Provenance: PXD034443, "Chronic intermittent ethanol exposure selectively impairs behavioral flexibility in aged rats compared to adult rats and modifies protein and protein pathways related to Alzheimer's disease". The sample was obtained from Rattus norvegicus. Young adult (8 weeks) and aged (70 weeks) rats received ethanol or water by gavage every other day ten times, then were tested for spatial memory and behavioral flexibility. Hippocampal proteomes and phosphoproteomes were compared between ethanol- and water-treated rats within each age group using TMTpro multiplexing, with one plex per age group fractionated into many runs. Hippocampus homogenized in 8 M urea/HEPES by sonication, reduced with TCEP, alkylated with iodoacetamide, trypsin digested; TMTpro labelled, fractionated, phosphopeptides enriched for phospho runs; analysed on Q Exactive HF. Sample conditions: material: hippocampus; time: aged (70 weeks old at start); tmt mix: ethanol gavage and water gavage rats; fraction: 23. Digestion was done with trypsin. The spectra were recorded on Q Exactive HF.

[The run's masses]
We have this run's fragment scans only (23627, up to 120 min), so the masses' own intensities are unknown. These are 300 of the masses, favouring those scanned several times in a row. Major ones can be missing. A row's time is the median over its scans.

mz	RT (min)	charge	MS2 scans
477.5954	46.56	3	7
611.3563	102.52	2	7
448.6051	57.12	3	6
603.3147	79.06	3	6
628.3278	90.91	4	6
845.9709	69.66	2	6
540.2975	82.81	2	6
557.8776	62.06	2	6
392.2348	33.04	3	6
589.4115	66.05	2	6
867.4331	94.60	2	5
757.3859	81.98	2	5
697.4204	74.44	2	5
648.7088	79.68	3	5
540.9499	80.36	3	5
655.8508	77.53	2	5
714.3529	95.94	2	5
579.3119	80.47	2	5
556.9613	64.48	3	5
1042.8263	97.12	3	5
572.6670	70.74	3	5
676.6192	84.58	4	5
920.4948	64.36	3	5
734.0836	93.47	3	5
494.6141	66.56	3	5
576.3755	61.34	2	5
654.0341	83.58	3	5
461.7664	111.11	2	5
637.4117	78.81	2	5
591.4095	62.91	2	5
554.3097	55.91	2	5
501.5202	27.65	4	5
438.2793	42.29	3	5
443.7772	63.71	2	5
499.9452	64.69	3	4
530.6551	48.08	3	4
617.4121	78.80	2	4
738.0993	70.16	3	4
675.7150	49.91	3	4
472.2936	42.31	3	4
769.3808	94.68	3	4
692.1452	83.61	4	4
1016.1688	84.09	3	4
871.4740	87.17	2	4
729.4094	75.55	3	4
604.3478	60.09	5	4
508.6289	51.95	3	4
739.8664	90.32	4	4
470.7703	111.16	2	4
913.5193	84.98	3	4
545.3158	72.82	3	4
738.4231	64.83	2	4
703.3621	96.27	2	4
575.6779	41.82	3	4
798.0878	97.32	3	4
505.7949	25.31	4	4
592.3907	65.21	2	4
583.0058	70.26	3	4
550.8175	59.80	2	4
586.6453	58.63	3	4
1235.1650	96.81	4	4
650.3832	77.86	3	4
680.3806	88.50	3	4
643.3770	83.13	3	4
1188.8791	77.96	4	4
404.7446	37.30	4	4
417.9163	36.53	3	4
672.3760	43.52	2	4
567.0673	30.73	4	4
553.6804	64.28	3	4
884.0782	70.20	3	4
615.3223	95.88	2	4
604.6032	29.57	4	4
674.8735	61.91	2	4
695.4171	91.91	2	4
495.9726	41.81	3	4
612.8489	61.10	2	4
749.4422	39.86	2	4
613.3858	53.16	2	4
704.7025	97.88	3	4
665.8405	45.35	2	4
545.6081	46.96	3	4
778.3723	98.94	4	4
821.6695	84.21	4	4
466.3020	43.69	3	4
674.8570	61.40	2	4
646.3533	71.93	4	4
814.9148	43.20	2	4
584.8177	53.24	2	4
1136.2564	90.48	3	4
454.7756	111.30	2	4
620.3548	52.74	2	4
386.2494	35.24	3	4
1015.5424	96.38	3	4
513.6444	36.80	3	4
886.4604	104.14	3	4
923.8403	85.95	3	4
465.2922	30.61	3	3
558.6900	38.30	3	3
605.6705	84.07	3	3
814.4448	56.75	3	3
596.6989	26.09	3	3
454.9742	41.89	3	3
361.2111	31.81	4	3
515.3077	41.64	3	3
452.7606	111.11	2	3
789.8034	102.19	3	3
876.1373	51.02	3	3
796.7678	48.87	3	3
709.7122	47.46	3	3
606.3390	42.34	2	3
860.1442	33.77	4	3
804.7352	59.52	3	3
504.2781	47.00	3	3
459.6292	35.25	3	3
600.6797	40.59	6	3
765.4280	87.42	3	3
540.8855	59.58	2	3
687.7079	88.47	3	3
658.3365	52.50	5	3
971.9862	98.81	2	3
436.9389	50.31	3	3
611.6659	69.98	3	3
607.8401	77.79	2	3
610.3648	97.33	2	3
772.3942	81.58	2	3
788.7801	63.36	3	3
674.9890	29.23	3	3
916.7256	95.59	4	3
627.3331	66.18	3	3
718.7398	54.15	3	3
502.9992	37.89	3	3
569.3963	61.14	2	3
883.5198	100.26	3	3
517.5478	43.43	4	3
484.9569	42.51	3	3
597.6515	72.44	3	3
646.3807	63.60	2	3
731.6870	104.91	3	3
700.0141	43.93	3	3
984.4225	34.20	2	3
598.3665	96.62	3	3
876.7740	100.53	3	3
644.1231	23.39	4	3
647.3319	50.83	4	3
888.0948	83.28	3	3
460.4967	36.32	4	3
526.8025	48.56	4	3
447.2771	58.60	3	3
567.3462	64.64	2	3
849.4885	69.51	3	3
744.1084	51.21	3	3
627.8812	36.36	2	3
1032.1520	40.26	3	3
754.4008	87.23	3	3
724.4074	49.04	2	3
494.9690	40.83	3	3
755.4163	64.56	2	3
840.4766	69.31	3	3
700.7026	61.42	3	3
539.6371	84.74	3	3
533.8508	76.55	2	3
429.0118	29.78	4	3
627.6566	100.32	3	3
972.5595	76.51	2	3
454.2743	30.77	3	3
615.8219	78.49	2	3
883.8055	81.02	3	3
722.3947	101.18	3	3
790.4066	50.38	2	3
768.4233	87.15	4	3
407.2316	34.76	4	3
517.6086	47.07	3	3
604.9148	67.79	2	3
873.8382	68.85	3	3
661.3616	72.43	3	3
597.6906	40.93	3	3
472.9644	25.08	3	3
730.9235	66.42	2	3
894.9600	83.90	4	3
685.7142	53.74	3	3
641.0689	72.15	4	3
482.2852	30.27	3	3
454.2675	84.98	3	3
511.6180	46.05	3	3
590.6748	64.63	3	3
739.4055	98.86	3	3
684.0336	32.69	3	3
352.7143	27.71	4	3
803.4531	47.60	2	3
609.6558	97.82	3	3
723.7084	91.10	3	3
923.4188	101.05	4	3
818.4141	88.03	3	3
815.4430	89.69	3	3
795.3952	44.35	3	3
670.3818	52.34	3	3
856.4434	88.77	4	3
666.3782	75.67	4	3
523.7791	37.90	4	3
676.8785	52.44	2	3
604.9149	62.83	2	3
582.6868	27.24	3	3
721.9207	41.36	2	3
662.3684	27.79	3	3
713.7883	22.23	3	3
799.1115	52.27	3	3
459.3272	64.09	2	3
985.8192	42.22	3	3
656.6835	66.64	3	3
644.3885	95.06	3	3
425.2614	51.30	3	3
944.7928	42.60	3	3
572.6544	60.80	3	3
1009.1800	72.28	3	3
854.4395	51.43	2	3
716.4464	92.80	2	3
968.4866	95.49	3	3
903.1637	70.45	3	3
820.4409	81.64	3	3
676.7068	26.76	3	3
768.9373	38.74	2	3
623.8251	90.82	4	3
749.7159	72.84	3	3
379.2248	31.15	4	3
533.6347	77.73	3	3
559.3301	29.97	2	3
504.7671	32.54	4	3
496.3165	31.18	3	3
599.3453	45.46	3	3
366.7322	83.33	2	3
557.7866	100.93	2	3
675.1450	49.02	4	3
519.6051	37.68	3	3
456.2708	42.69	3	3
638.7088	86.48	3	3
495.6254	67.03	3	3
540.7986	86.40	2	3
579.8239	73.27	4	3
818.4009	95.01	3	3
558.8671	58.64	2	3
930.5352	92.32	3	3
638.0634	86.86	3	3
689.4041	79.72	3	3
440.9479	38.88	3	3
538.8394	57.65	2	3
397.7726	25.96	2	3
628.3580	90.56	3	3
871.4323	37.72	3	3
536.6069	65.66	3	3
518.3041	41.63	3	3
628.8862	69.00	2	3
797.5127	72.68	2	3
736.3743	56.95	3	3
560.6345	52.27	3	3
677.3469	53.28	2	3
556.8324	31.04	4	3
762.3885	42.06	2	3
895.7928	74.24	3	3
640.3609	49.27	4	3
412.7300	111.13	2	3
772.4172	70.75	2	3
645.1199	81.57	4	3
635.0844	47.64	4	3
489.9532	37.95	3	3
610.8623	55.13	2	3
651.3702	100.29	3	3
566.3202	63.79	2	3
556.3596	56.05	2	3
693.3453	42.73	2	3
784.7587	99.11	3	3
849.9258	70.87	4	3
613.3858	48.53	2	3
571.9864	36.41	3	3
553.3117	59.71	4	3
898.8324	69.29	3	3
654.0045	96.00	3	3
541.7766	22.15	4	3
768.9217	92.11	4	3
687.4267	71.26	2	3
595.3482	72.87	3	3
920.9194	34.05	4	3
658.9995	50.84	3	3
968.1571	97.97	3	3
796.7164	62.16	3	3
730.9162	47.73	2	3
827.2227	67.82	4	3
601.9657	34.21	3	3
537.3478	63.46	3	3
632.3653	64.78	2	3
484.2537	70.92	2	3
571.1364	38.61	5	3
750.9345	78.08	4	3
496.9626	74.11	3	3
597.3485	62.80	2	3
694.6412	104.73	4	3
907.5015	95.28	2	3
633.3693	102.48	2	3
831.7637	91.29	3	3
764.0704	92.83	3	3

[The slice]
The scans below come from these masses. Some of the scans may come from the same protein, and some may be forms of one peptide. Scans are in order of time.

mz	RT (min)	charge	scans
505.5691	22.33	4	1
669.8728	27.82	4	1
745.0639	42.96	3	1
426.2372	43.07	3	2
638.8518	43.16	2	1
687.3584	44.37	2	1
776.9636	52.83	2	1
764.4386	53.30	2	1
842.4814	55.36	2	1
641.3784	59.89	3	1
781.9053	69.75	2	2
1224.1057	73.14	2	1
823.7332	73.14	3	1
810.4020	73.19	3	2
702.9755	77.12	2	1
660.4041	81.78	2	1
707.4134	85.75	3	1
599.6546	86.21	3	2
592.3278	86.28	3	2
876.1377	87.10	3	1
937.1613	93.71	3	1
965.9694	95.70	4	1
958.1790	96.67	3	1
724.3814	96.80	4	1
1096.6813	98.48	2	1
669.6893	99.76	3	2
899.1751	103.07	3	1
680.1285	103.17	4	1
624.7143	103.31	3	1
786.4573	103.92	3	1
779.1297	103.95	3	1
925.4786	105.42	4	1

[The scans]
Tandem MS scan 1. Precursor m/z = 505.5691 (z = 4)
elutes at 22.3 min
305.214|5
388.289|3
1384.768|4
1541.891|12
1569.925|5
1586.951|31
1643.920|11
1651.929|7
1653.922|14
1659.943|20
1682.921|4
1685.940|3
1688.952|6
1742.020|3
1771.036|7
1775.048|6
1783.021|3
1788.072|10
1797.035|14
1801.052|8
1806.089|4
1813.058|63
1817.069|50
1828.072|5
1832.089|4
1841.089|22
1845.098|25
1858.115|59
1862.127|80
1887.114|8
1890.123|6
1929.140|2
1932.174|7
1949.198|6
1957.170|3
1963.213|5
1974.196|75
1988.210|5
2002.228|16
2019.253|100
Fragment assignments: no ion series assigned
First choice: unidentified

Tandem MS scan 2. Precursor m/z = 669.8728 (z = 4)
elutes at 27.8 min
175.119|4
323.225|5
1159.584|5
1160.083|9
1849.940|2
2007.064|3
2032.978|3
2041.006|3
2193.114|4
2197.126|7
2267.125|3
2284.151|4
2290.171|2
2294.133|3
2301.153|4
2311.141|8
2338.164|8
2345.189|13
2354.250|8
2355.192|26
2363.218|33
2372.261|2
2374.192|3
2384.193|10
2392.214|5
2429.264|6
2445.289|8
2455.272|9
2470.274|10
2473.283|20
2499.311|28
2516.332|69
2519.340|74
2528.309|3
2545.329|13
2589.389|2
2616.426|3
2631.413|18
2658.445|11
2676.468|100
Fragment assignments: no ion series assigned
First choice: no peptide assigned

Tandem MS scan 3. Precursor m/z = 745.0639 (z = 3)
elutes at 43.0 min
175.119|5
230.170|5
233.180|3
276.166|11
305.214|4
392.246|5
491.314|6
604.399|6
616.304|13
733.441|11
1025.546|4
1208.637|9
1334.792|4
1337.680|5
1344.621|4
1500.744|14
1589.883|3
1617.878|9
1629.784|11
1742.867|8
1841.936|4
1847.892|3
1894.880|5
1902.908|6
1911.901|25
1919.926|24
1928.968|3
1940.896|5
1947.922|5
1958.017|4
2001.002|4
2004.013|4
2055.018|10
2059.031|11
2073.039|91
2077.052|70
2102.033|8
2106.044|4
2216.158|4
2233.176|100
Fragment assignments:
175.119 y1
276.166 y2
616.304 y5
1208.637 y7
1337.680 y8
1500.744 y9
1629.784 y10
1742.867 y11
1841.936 y12
392.246 b1
491.314 b2
604.399 b3
733.441 b4
1025.546 b6
1617.878 b8
1958.017 b11
1589.883 a8
2233.176 precursor
305.214 cleaved tag
First choice: [TMTpro]-SVIEYEC[Carbamidomethyl]K[TMTpro]PNETR - 99%

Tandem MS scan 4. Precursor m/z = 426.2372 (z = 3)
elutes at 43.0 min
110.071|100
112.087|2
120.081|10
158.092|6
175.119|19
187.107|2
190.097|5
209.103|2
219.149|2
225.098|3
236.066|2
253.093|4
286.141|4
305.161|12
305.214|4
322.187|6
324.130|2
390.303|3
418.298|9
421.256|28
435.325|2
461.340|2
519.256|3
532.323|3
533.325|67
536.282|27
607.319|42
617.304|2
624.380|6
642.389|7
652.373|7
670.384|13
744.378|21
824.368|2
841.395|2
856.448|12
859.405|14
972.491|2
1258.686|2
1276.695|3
Fragment assignments:
175.119 y1
322.187 y2
421.256 y3
536.282 y4
607.319 y5
744.378 y6
859.405 y7
418.298 b1
533.325 b2
670.384 b3
856.448 b5
158.092 y1-NH3
305.161 y2-NH3
519.256 y4-NH3
841.395 y7-H2O
652.373 b3-H2O
390.303 a1
642.389 a3
1276.695 precursor
209.103 internal HA
225.098 internal DH-CO
253.093 internal DH
286.141 internal ADV
324.130 internal DHA
110.071 immonium H
112.087 immonium R-NH3
120.081 immonium F
305.214 cleaved tag
First choice: [TMTpro]-LDHADVFR - 99%

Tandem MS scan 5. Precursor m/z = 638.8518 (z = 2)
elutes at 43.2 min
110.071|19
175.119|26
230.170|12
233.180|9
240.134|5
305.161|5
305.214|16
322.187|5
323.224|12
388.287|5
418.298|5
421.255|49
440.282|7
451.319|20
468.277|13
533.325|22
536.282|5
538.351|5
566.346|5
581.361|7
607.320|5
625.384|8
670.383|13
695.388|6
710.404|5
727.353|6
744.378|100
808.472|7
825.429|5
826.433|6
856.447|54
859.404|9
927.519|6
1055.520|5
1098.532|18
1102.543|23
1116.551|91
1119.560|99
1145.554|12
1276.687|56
Same neutral mass as scan 4, in a different charge state and at about the same time. Recurring here: that scan's b5, y1, y2, y3, y4, y5, y6 and y7.
Fragment assignments:
175.119 y1
322.187 y2
421.255 y3
536.282 y4
607.320 y5
744.378 y6
859.404 y7
418.298 b1
533.325 b2
670.383 b3
856.447 b5
305.161 y2-NH3
727.353 y6-NH3
110.071 immonium H
305.214 cleaved tag
First choice: [TMTpro]-LDHADVFR - 99%

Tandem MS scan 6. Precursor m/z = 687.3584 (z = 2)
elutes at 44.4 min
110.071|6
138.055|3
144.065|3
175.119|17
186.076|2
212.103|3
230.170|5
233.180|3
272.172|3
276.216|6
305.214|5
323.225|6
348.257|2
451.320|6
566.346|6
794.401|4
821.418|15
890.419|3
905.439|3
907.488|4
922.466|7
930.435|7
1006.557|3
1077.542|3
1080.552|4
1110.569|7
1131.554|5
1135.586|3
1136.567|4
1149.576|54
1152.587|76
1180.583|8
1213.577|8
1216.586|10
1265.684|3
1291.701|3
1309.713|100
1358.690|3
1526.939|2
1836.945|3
Fragment assignments:
175.119 y1
821.418 y7
922.466 y8
905.439 y8-NH3
794.401 b5-CH4SO
907.488 b6-CH4SO
1006.557 b7-CH4SO
305.214 cleaved tag
First choice: [TMTpro]-M[Oxidation]TMSSLVER - 90%

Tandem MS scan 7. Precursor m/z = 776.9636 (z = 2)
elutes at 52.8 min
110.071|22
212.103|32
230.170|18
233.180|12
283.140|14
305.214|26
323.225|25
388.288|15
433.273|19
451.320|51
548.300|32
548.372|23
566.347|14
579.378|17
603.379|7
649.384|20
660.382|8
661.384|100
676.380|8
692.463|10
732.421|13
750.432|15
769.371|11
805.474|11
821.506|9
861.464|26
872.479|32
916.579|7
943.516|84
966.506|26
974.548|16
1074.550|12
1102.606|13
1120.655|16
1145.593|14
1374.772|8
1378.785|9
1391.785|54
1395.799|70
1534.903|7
Fragment assignments:
451.320 y1
579.378 y2
692.463 y3
821.506 y4
1120.655 y7
433.273 b1
603.379 b3
732.421 b4
861.464 b5
974.548 b6
1102.606 b7
305.214 cleaved tag
First choice: [TMTpro]-QGLEELQK[TMTpro] - 99%

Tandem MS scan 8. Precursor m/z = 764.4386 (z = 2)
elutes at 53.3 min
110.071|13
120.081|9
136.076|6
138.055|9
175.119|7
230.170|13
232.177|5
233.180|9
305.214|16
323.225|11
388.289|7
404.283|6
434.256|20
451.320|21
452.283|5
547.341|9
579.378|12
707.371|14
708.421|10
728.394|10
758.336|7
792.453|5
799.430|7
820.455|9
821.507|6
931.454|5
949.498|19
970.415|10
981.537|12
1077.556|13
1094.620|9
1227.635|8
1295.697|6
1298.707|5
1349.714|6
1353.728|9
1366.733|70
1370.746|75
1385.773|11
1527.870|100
Fragment assignments:
451.320 y1
579.378 y2
708.421 y3
821.507 y4
981.537 y5
1094.620 y6
434.256 b1
547.341 b2
707.371 b3
820.455 b4
949.498 b5
1077.556 b6
1527.870 precursor
305.214 cleaved tag
First choice: [TMTpro]-EIC[Carbamidomethyl]LEQK[TMTpro] - 99%

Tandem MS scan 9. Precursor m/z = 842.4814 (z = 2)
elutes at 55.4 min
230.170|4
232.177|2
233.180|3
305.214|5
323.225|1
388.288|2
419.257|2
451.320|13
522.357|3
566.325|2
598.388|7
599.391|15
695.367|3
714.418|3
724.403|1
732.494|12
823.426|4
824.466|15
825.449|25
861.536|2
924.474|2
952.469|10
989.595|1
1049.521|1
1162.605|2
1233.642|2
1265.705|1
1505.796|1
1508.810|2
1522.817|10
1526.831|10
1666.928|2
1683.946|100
Fragment assignments:
451.320 y1
522.357 y2
732.494 y4
861.536 y5
989.595 y6
1265.705 y8
419.257 b1
566.325 b2
695.367 b3
823.426 b4
952.469 b5
1049.521 b6
1162.605 b7
1233.642 b8
924.474 a5
1683.946 precursor
305.214 cleaved tag
First choice: [TMTpro]-NFEQEPLAK[TMTpro] - 99%

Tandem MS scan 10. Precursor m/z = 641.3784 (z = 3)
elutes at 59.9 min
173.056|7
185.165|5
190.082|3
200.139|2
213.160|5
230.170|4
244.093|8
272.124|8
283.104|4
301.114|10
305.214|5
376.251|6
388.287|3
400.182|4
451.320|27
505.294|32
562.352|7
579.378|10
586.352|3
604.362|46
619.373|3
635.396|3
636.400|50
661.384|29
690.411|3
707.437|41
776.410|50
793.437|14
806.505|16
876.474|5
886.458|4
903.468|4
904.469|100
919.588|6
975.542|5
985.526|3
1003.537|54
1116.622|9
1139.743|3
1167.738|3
Fragment assignments:
451.320 y1
579.378 y2
636.400 y3
707.437 y4
806.505 y5
919.588 y6
376.251 b1
505.294 b2
604.362 b3
661.384 b4
776.410 b5
904.469 b6
1003.537 b7
1116.622 b8
562.352 y2-NH3
619.373 y3-NH3
690.411 y4-NH3
586.352 b3-H2O
886.458 b6-H2O
985.526 b7-H2O
876.474 a6
975.542 a7
173.056 internal GD
185.165 internal VL-CO
213.160 internal VL
244.093 internal DQ
272.124 internal VGD
301.114 internal GDQ
400.182 internal VGDQ
305.214 cleaved tag
First choice: [TMTpro]-AEVGDQVLVAGQK[TMTpro] - 99%

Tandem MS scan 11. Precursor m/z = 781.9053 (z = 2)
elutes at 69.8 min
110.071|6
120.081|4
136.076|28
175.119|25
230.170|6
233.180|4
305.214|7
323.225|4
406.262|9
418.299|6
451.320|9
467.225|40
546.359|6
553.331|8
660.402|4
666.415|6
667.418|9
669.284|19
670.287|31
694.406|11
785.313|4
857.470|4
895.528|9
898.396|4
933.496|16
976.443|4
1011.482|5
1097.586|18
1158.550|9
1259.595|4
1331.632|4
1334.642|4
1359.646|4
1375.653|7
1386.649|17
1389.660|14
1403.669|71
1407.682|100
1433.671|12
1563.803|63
Fragment assignments:
175.119 y1
467.225 y3
669.284 y5
406.262 b1
553.331 b2
666.415 b3
120.081 immonium F
136.076 immonium Y
305.214 cleaved tag
First choice: [TMTpro]-TFLLDSDYER - 99%

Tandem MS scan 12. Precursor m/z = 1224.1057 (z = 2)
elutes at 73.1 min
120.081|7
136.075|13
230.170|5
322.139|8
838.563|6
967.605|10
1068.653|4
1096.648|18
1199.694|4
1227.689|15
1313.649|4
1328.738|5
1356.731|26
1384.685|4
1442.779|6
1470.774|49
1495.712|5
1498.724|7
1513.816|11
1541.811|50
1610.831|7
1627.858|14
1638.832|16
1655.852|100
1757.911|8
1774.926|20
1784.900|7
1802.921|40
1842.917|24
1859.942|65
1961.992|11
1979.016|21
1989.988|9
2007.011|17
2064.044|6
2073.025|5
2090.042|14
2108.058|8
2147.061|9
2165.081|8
Fragment assignments:
838.563 b2
967.605 b3
1096.648 b4
1227.689 b5
1356.731 b6
1470.774 b7
1541.811 b8
1655.852 b9
1802.921 b10
1859.942 b11
2007.011 b12
2108.058 b13
2165.081 b14
322.139 y3-H2O
1638.832 b9-NH3
1784.900 b10-H2O
1842.917 b11-NH3
1989.988 b12-NH3
2090.042 b13-H2O
2147.061 b14-H2O
1068.653 a4
1199.694 a5
1328.738 a6
1442.779 a7
1513.816 a8
1627.858 a9
1774.926 a10
1979.016 a12
120.081 immonium F
136.075 immonium Y
First choice: [TMTpro]-TK[TMTpro]EEMENANFGFTGYT - 99%

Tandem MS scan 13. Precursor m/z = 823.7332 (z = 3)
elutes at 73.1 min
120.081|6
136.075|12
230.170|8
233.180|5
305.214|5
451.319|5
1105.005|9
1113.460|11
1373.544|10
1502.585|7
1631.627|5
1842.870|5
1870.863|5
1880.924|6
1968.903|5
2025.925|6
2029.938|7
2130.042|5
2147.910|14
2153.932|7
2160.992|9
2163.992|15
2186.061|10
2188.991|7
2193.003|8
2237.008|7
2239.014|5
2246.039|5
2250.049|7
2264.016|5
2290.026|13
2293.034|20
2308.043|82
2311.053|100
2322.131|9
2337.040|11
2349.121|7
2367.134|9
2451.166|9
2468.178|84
Fragment assignments:
1373.544 y12
1502.585 y13
1631.627 y14
2130.042 b13
120.081 immonium F
136.075 immonium Y
305.214 cleaved tag
First choice: [TMTpro]-TK[TMTpro]EEMENANFGFTGYT and a sodium ion in place of a proton (+21.982 Da), position not fixed by the fragments - 40%

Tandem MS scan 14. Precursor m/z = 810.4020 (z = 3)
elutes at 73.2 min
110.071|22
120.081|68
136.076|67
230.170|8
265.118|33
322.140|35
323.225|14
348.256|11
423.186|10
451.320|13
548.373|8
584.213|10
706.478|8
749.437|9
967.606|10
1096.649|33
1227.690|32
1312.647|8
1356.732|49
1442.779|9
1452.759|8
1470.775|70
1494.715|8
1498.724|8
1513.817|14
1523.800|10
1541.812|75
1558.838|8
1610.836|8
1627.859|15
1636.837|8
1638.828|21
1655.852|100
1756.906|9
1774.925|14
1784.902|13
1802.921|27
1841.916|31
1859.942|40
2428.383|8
Fragment assignments:
265.118 y2
322.140 y3
423.186 y4
967.606 b3
1096.649 b4
1227.690 b5
1356.732 b6
1470.775 b7
1541.812 b8
1655.852 b9
1802.921 b10
1859.942 b11
1452.759 b7-H2O
1523.800 b8-H2O
1638.828 b9-NH3
1784.902 b10-H2O
1442.779 a7
1513.817 a8
1627.859 a9
1774.925 a10
120.081 immonium F
136.076 immonium Y
First choice: [TMTpro]-TK[TMTpro]EEMENANFGFTGYT[Dehydrated] - 50%; [TMTpro]-TK[TMTpro]EEMENANFGFT[Dehydrated]GYT - 40%
Same sequence; the site is what is uncertain.

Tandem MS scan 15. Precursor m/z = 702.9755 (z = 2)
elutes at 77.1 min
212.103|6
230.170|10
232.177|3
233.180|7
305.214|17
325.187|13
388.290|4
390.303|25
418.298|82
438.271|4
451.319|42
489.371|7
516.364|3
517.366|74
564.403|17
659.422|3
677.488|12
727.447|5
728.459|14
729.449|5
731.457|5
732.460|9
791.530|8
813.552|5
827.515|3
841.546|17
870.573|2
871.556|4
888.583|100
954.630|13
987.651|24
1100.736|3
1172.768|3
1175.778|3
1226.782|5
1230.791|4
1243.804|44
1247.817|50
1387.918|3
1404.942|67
Fragment assignments:
451.319 y1
564.403 y2
677.488 y3
791.530 y4
888.583 y5
987.651 y6
418.298 b1
517.366 b2
728.459 b4
841.546 b5
954.630 b6
871.556 y5-NH3
390.303 a1
489.371 a2
813.552 a5
1404.942 precursor
212.103 internal PN
325.187 internal PNL
438.271 internal PNLI
305.214 cleaved tag
First choice: [TMTpro]-IVPNLIK[TMTpro] - 99%

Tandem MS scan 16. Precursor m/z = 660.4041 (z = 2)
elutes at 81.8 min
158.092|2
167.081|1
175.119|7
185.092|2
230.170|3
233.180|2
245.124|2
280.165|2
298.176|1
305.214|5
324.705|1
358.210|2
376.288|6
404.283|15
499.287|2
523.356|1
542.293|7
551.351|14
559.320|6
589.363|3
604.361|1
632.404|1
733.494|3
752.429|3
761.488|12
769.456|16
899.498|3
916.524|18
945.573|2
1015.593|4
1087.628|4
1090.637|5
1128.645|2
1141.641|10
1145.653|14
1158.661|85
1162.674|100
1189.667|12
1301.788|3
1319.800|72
Fragment assignments:
175.119 y1
559.320 y5
280.165 y5++
769.456 y7
916.524 y8
404.283 b1
551.351 b2
761.488 b4
945.573 b6
158.092 y1-NH3
245.124 y2-NH3
358.210 y3-NH3
542.293 y5-NH3
752.429 y7-NH3
899.498 y8-NH3
376.288 a1
523.356 a2
733.494 a4
1319.800 precursor
298.176 internal LPS
305.214 cleaved tag
First choice: [TMTpro]-VFPLPSLSR - 99%

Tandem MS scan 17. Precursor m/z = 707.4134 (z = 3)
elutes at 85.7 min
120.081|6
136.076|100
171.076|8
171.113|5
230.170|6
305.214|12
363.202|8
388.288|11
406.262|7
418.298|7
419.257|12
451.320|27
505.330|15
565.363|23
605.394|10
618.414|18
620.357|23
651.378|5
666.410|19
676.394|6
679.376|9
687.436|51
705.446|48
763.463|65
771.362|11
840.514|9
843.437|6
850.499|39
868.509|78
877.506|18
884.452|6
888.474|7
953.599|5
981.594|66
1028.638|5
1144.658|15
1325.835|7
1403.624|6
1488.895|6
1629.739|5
Fragment assignments:
451.320 y1
565.363 y2
666.410 y3
763.463 y4
877.506 y5
406.262 b1
505.330 b2
618.414 b3
705.446 b4
868.509 b5
981.594 b6
1144.658 b7
687.436 b4-H2O
850.499 b5-H2O
840.514 a5
953.599 a6
136.076 immonium Y
305.214 cleaved tag
First choice: [TMTpro]-TVLSYLYVNPTNK[TMTpro] - 99%

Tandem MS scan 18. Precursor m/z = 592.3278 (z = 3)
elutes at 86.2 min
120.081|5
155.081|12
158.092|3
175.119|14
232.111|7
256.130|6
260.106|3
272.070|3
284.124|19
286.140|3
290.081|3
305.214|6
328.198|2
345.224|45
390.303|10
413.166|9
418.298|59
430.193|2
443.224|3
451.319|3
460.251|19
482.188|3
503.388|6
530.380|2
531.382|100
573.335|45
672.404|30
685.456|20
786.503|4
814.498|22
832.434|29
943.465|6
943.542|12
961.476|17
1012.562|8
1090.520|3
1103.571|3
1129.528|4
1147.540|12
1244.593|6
Fragment assignments:
175.119 y1
345.224 y3
460.251 y4
573.335 y5
672.404 y6
832.434 y7
961.476 y8
1090.520 y9
1147.540 y10
1244.593 y11
418.298 b1
531.382 b2
685.456 b4
814.498 b5
943.542 b6
1103.571 b7
158.092 y1-NH3
328.198 y3-NH3
443.224 y4-NH3
943.465 y8-H2O
1129.528 y10-H2O
390.303 a1
503.388 a2
786.503 a5
155.081 internal PG
232.111 internal C[Carbamidomethyl]V-CO
260.106 internal C[Carbamidomethyl]V
272.070 internal EC[Carbamidomethyl]-H2O
284.124 internal PGE
286.140 internal LDG
290.081 internal EC[Carbamidomethyl]
413.166 internal PGEE
305.214 cleaved tag
First choice: [TMTpro]-LLPGEEC[Carbamidomethyl]VLDGLR - 99%

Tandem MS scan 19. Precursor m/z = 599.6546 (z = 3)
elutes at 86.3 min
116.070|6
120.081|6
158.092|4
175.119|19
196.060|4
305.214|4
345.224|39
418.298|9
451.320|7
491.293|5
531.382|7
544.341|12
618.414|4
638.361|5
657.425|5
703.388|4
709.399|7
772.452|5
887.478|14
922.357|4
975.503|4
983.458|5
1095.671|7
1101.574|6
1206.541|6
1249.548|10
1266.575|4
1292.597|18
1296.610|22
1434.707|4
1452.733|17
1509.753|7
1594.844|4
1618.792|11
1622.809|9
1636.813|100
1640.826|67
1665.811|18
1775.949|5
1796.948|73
Relative to scan 18, the neutral mass is about 21.98 Da heavier. Shared peaks include that scan's b1, b2, y1 and y3. Shifted by that mass: scan 18's y8 to 983.458, y11 to 1266.575.
Fragment assignments:
175.119 y1
345.224 y3
983.458 y8
1266.575 y11
418.298 b1
531.382 b2
1452.733 b10
1509.753 b11
158.092 y1-NH3
1249.548 y11-NH3
1796.948 precursor
305.214 cleaved tag
First choice: [TMTpro]-LLPGEEC[Carbamidomethyl]VLDGLR with a sodium ion in place of a proton (+21.982 Da) (unlocalised) - 90%

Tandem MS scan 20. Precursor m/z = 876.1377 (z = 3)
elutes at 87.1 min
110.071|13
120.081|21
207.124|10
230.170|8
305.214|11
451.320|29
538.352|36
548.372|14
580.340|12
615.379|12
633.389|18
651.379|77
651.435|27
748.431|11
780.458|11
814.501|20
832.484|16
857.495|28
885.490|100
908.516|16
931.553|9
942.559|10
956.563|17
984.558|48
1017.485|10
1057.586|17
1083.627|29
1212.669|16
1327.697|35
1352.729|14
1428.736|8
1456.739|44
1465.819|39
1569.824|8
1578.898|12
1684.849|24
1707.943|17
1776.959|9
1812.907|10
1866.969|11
Fragment assignments:
451.320 y1
538.352 y2
651.435 y3
814.501 y4
942.559 y5
1057.586 y6
580.340 b3
651.379 b4
748.431 b5
885.490 b6
984.558 b7
1083.627 b8
1212.669 b9
1327.697 b10
1456.739 b11
1569.824 b12
1684.849 b13
1812.907 b14
857.495 a6
956.563 a7
1428.736 a11
110.071 immonium H
120.081 immonium F
305.214 cleaved tag
First choice: [TMTpro]-AFGAPHVVEDEIDQYLSK[TMTpro] - 99%

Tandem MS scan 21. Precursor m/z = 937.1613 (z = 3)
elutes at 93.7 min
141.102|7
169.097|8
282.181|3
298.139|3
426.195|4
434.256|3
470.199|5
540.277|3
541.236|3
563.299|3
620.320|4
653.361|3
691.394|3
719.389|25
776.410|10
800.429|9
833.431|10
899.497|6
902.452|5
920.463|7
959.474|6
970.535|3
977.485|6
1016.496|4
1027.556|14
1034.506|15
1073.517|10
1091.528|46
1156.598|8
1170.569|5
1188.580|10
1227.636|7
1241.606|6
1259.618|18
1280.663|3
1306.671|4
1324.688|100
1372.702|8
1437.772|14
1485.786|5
Fragment assignments:
540.277 y4
653.361 y5
800.429 y6
899.497 y7
970.535 y8
1027.556 y9
1156.598 y10
1227.636 y11
1324.688 y12
1437.772 y13
434.256 b1
563.299 b2
620.320 b3
719.389 b4
776.410 b5
833.431 b6
920.463 b7
977.485 b8
1034.506 b9
1091.528 b10
1188.580 b11
1259.618 b12
1372.702 b13
1485.786 b14
1306.671 y12-H2O
902.452 b7-H2O
959.474 b8-H2O
1016.496 b9-H2O
1073.517 b10-H2O
1170.569 b11-H2O
1241.606 b12-H2O
691.394 a4
141.102 internal PA-CO
169.097 internal PA
282.181 internal PAL
298.139 internal PAE
426.195 internal PAEGA
First choice: [TMTpro]-EEGVGGSGGGPALLPAEGAVFLTTYR - 99%

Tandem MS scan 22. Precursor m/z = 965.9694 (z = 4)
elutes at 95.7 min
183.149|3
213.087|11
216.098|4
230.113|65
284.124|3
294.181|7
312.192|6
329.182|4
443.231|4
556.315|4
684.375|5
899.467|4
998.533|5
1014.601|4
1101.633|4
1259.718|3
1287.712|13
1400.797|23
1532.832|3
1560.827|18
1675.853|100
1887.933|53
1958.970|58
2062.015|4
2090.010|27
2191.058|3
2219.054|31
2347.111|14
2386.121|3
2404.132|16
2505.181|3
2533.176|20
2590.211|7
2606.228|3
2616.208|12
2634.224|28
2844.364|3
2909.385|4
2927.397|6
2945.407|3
Fragment assignments:
230.113 y2
329.182 y3
1014.601 b6
1101.633 b7
1287.712 b8
1400.797 b9
1560.827 b10
1675.853 b11
1887.933 b13
1958.970 b14
2090.010 b15
2219.054 b16
2347.111 b17
2404.132 b18
2533.176 b19
2634.224 b20
2844.364 b22
2945.407 b23
213.087 y2-NH3
2386.121 b18-H2O
2616.208 b20-H2O
2927.397 b23-H2O
1259.718 a8
1532.832 a10
2062.015 a15
2191.058 a16
2505.181 a19
2606.228 a20
216.098 internal QS
284.124 internal PDA
294.181 internal TPL-H2O
312.192 internal TPL
443.231 internal PLTM
556.315 internal PLTML
684.375 internal PLTMLQ
First choice: [TMTpro]-QTRPVQSWLC[Carbamidomethyl]DPDAMEQGETPLTMLQSQVPN - 99%

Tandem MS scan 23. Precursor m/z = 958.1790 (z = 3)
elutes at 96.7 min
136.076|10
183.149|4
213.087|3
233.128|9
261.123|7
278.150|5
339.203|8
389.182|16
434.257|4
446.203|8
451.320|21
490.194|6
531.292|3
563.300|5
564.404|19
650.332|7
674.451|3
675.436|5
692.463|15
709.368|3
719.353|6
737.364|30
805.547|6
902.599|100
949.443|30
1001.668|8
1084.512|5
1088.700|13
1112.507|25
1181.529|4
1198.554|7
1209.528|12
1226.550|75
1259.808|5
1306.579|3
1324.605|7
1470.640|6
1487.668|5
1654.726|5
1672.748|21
Fragment assignments:
451.320 y1
564.404 y2
692.463 y3
805.547 y4
902.599 y5
1001.668 y6
1088.700 y7
434.257 b1
563.300 b2
650.332 b3
737.364 b4
949.443 b6
1112.507 b7
1226.550 b8
674.451 y3-H2O
675.436 y3-NH3
719.353 b4-H2O
1209.528 b8-NH3
1306.579 b9-NH3
1654.726 b12-NH3
709.368 a4
1084.512 a7
1198.554 a8
213.087 internal PD
233.128 internal PY-CO
261.123 internal PY
339.203 internal PLQ
389.182 internal PYQ
446.203 internal PYQG
490.194 internal PDYN
136.076 immonium Y
First choice: [TMTpro]-EESSPDYNPYQGISVPLQLK[TMTpro] - 99%

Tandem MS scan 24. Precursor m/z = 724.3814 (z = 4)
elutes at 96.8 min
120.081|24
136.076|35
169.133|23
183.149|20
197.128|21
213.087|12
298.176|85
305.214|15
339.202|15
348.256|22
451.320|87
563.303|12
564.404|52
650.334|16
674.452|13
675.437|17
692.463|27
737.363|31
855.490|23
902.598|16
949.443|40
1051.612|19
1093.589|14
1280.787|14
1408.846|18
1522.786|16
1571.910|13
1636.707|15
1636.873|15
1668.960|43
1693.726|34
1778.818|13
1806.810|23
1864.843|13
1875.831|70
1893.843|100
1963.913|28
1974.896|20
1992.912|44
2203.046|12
Fragment assignments: no ion series assigned
First choice: no reliable match

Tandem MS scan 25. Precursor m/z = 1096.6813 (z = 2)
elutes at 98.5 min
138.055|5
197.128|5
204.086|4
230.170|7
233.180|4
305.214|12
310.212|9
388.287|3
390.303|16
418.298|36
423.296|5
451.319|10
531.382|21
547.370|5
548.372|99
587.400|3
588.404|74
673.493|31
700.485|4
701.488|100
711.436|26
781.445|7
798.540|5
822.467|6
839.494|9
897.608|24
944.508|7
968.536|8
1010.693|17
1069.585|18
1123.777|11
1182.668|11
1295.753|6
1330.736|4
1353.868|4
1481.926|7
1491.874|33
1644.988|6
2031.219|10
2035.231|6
Fragment assignments:
451.319 y1
548.372 y2
711.436 y3
839.494 y4
968.536 y5
1069.585 y6
1182.668 y7
1295.753 y8
1491.874 y10
418.298 b1
531.382 b2
588.404 b3
701.488 b4
798.540 b5
897.608 b6
1010.693 b7
1123.777 b8
1353.868 b10
1481.926 b11
1644.988 b12
822.467 y4-NH3
390.303 a1
673.493 a4
197.128 internal PV
310.212 internal IPV
423.296 internal IPVI
305.214 cleaved tag
First choice: [TMTpro]-ILGIPVIITEQYPK[TMTpro] - 99%

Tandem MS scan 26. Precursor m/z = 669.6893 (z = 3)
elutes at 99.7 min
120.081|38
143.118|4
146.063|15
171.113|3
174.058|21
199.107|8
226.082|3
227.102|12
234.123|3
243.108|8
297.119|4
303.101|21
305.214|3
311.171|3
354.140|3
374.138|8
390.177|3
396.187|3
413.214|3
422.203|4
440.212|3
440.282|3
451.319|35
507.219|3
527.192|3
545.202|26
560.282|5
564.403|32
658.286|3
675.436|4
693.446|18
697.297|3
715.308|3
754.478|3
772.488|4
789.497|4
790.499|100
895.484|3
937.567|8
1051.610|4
Fragment assignments:
451.319 y1
564.403 y2
693.446 y3
790.499 y4
937.567 y5
1051.610 y6
174.058 b1
303.101 b2
374.138 b3
545.202 b5
658.286 b6
715.308 b7
675.436 y3-H2O
772.488 y4-H2O
527.192 b5-H2O
697.297 b7-H2O
146.063 a1
143.118 internal GL-CO
171.113 internal GL
199.107 internal PE-CO
227.102 internal PE
243.108 internal QN
390.177 internal QNF
413.214 internal GLQN
120.081 immonium F
305.214 cleaved tag
First choice: [Acetyl]-MEANGLGLQNFPELK[TMTpro] - 99%

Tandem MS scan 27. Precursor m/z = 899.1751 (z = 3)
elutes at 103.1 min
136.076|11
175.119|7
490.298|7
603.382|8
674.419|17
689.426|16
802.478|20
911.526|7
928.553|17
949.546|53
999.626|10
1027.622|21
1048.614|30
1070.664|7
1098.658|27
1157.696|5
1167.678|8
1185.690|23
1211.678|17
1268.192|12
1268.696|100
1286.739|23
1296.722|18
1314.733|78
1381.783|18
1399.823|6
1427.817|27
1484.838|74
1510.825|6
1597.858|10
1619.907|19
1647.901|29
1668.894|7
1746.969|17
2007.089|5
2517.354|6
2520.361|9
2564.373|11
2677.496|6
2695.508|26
Fragment assignments:
175.119 y1
490.298 y4
603.382 y5
674.419 y6
802.478 y7
949.546 y8
1048.614 y9
1211.678 y10
1268.696 y11
1381.783 y12
1510.825 y13
1597.858 y14
1668.894 y15
2007.089 y19
689.426 b3
928.553 b6
1027.622 b7
1098.658 b8
1185.690 b9
1314.733 b10
1427.817 b11
1484.838 b12
1647.901 b13
1746.969 b14
911.526 b6-NH3
1167.678 b9-H2O
1296.722 b10-H2O
999.626 a7
1070.664 a8
1157.696 a9
1286.739 a10
1399.823 a11
1619.907 a13
2695.508 precursor
136.076 immonium Y
First choice: [TMTpro]-LRDPAAVASELGYVFQAITLTR - 99%

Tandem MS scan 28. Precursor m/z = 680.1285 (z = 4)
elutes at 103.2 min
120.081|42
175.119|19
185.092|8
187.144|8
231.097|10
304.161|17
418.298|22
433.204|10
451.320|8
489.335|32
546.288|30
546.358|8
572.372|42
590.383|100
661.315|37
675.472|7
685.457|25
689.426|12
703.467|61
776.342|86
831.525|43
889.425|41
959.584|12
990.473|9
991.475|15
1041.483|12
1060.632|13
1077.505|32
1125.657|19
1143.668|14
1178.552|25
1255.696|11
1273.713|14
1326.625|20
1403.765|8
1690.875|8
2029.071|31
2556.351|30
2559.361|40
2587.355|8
Fragment assignments: no ion series assigned
First choice: no peptide assigned

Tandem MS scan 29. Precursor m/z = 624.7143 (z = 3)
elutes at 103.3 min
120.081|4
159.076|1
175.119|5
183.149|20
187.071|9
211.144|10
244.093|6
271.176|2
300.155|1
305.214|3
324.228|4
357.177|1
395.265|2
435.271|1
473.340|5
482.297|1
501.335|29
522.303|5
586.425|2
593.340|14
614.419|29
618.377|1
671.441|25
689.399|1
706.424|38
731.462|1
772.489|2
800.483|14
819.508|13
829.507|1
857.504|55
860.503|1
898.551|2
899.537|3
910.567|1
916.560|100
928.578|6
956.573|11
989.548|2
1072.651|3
Fragment assignments:
175.119 y1
435.271 y3
522.303 y4
593.340 y5
706.424 y6
819.508 y7
916.560 y8
1072.651 y10
501.335 b2
614.419 b3
671.441 b4
800.483 b5
857.504 b6
956.573 b7
271.176 y2-NH3
689.399 y6-NH3
898.551 y8-H2O
899.537 y8-NH3
473.340 a2
586.425 a3
772.489 a5
829.507 a6
928.578 a7
159.076 internal AS
183.149 internal PI-CO
187.071 internal GE
211.144 internal PI
244.093 internal GEG
300.155 internal LGE
324.228 internal PIL
357.177 internal LGEG
395.265 internal PILA
482.297 internal PILAS
120.081 immonium F
305.214 cleaved tag
First choice: [TMTpro]-PVLGEGVPILASFLR - 99%

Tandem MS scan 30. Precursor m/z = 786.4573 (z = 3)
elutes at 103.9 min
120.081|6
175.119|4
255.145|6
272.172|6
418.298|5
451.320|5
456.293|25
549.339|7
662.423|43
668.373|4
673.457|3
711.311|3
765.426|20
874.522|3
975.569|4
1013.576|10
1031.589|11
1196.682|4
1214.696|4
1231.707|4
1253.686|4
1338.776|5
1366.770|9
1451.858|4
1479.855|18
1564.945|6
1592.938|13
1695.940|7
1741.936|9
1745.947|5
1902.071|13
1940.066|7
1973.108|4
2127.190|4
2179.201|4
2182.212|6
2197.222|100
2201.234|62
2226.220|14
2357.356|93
Fragment assignments: no ion series assigned
First choice: no peptide assigned

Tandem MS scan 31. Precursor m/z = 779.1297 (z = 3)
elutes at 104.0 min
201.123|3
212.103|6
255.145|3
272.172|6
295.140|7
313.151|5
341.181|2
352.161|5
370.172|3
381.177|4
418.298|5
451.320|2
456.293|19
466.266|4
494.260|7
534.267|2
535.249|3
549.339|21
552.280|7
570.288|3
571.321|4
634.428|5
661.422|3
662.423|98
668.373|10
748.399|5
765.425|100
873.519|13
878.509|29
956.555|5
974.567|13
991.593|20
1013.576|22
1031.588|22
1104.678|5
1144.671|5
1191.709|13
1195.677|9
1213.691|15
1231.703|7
Fragment assignments:
272.172 y2
456.293 y4
571.321 y5
668.373 y6
765.425 y7
878.509 y8
991.593 y9
1104.678 y10
1191.709 y11
418.298 b1
549.339 b2
662.423 b3
873.519 b5
974.567 b6
1031.588 b7
1144.671 b8
1231.703 b9
255.145 y2-NH3
748.399 y7-NH3
956.555 b6-H2O
1013.576 b7-H2O
1213.691 b9-H2O
634.428 a3
201.123 internal IS
212.103 internal PN
295.140 internal PNT-H2O
313.151 internal PNT
370.172 internal PNTG
381.177 internal PPDA
494.260 internal PPDAI
570.288 internal PNTGIS
First choice: [TMTpro]-LMIPNTGISLLIPPDAIPR - 99%

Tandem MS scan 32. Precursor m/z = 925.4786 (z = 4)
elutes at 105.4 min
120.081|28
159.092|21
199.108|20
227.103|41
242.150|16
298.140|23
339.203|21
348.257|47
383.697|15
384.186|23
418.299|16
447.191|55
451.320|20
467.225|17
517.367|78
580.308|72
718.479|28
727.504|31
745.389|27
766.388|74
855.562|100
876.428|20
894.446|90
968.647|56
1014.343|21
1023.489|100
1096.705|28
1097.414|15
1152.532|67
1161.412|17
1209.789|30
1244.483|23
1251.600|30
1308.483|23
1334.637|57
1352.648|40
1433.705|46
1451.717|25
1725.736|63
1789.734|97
Fragment assignments:
1014.343 y7
1161.412 y8
1308.483 y9
1789.734 y14
418.299 b1
517.367 b2
727.504 b4
855.562 b5
968.647 b6
1096.705 b7
1209.789 b8
1097.414 y8-CH4SO
1244.483 y9-CH4SO
1725.736 y14-CH4SO
339.203 internal PLQ
120.081 immonium F
First choice: [TMTpro]-LVPLQIQLTTLGNLTPPSTVFFC[Carbamidomethyl]C[Carbamidomethyl]DM[Oxidation]QER - 90%

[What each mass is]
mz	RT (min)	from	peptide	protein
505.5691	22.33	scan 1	unknown	-
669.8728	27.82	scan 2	unknown	-
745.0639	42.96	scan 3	[TMTpro]-SVIEYEC[Carbamidomethyl]K[TMTpro]PNETR	Cnrip1
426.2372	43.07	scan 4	[TMTpro]-LDHADVFR	Sbf1
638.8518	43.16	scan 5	[TMTpro]-LDHADVFR	Sbf1
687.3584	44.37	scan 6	[TMTpro]-M[Oxidation]TMSSLVER	Sbf1
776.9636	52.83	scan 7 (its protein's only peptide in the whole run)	[TMTpro]-QGLEELQK[TMTpro]	Antxr1 (rests on one peptide)
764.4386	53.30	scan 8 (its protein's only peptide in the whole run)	[TMTpro]-EIC[Carbamidomethyl]LEQK[TMTpro]	Jmy (rests on one peptide)
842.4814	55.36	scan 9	[TMTpro]-NFEQEPLAK[TMTpro]	Unc5a
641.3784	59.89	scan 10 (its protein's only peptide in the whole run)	[TMTpro]-AEVGDQVLVAGQK[TMTpro]	Clip3 (rests on one peptide)
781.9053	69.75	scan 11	[TMTpro]-TFLLDSDYER	Sbf1
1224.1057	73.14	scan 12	[TMTpro]-TK[TMTpro]EEMENANFGFTGYT	a variant or close relative of Yjefn3
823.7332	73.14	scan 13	[TMTpro]-TK[TMTpro]EEMENANFGFTGYT with a sodium ion in place of a proton (+21.982 Da) (unlocalised) (only a guess)	a variant or close relative of Yjefn3, if the peptide is right
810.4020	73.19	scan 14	[TMTpro]-TK[TMTpro]EEMENANFGFTGYT[Dehydrated] (site uncertain)	a variant or close relative of Yjefn3
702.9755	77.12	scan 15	[TMTpro]-IVPNLIK[TMTpro]	Lancl2
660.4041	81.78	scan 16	[TMTpro]-VFPLPSLSR	Yjefn3
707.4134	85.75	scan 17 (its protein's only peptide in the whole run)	[TMTpro]-TVLSYLYVNPTNK[TMTpro]	Sorcs3 (rests on one peptide)
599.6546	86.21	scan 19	[TMTpro]-LLPGEEC[Carbamidomethyl]VLDGLR with a sodium ion in place of a proton (+21.982 Da); the site is not settled	Sbf1
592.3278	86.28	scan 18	[TMTpro]-LLPGEEC[Carbamidomethyl]VLDGLR	Sbf1
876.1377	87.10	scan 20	[TMTpro]-AFGAPHVVEDEIDQYLSK[TMTpro]	Nploc4
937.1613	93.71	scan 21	[TMTpro]-EEGVGGSGGGPALLPAEGAVFLTTYR	Sbf1
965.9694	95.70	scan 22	[TMTpro]-QTRPVQSWLC[Carbamidomethyl]DPDAMEQGETPLTMLQSQVPN	Cand1
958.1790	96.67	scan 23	[TMTpro]-EESSPDYNPYQGISVPLQLK[TMTpro]	Scg2
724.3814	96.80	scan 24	unknown	-
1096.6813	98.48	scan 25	[TMTpro]-ILGIPVIITEQYPK[TMTpro]	Isoc1
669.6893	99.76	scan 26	[Acetyl]-MEANGLGLQNFPELK[TMTpro]	Urod
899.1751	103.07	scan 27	[TMTpro]-LRDPAAVASELGYVFQAITLTR	Urod
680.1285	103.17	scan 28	unknown	-
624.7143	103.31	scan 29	[TMTpro]-PVLGEGVPILASFLR	Cand1
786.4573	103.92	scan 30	unknown	-
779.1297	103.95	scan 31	[TMTpro]-LMIPNTGISLLIPPDAIPR	Unc5a
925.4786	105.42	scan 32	[TMTpro]-LVPLQIQLTTLGNLTPPSTVFFC[Carbamidomethyl]C[Carbamidomethyl]DM[Oxidation]QER	Isoc1

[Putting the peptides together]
- Scans 4, 5, 6, 11, 18, 19 and 21: 5 peptides of SET binding factor 1 (Sbf1, M0RAP5). These scans cover residues 139-146, 889-901, 910-935, 1116-1124 and 1548-1557 of its 1893 residues.
- Scans 9 and 31: 2 peptides of Netrin receptor UNC5A (Unc5a, O08721). These scans cover residues 150-158 and 510-528 of its 898 residues.
- Scans 12, 14 and 16: 2 peptides of NADH dehydrogenase [ubiquinone] 1 alpha subcomplex subunit 13 (Yjefn3, A0ABK0LD16) or of its close relatives. Scan 13 may belong here too.
- Scans 22 and 29: 2 peptides of Cullin-associated NEDD8-dissociated protein 1 (Cand1, P97536). These scans cover residues 404-434 and 646-660 of its 1230 residues.
- Scans 25 and 32: 2 peptides of Isochorismatase domain-containing protein 1 (Isoc1, Q6I7R3). These scans cover residues 96-124 and 148-161 of its 297 residues.
- Scans 26 and 27: 2 peptides of Uroporphyrinogen decarboxylase (Urod, A0A9K3Y7K6). These scans cover residues 1-15 and 121-142 of its 367 residues.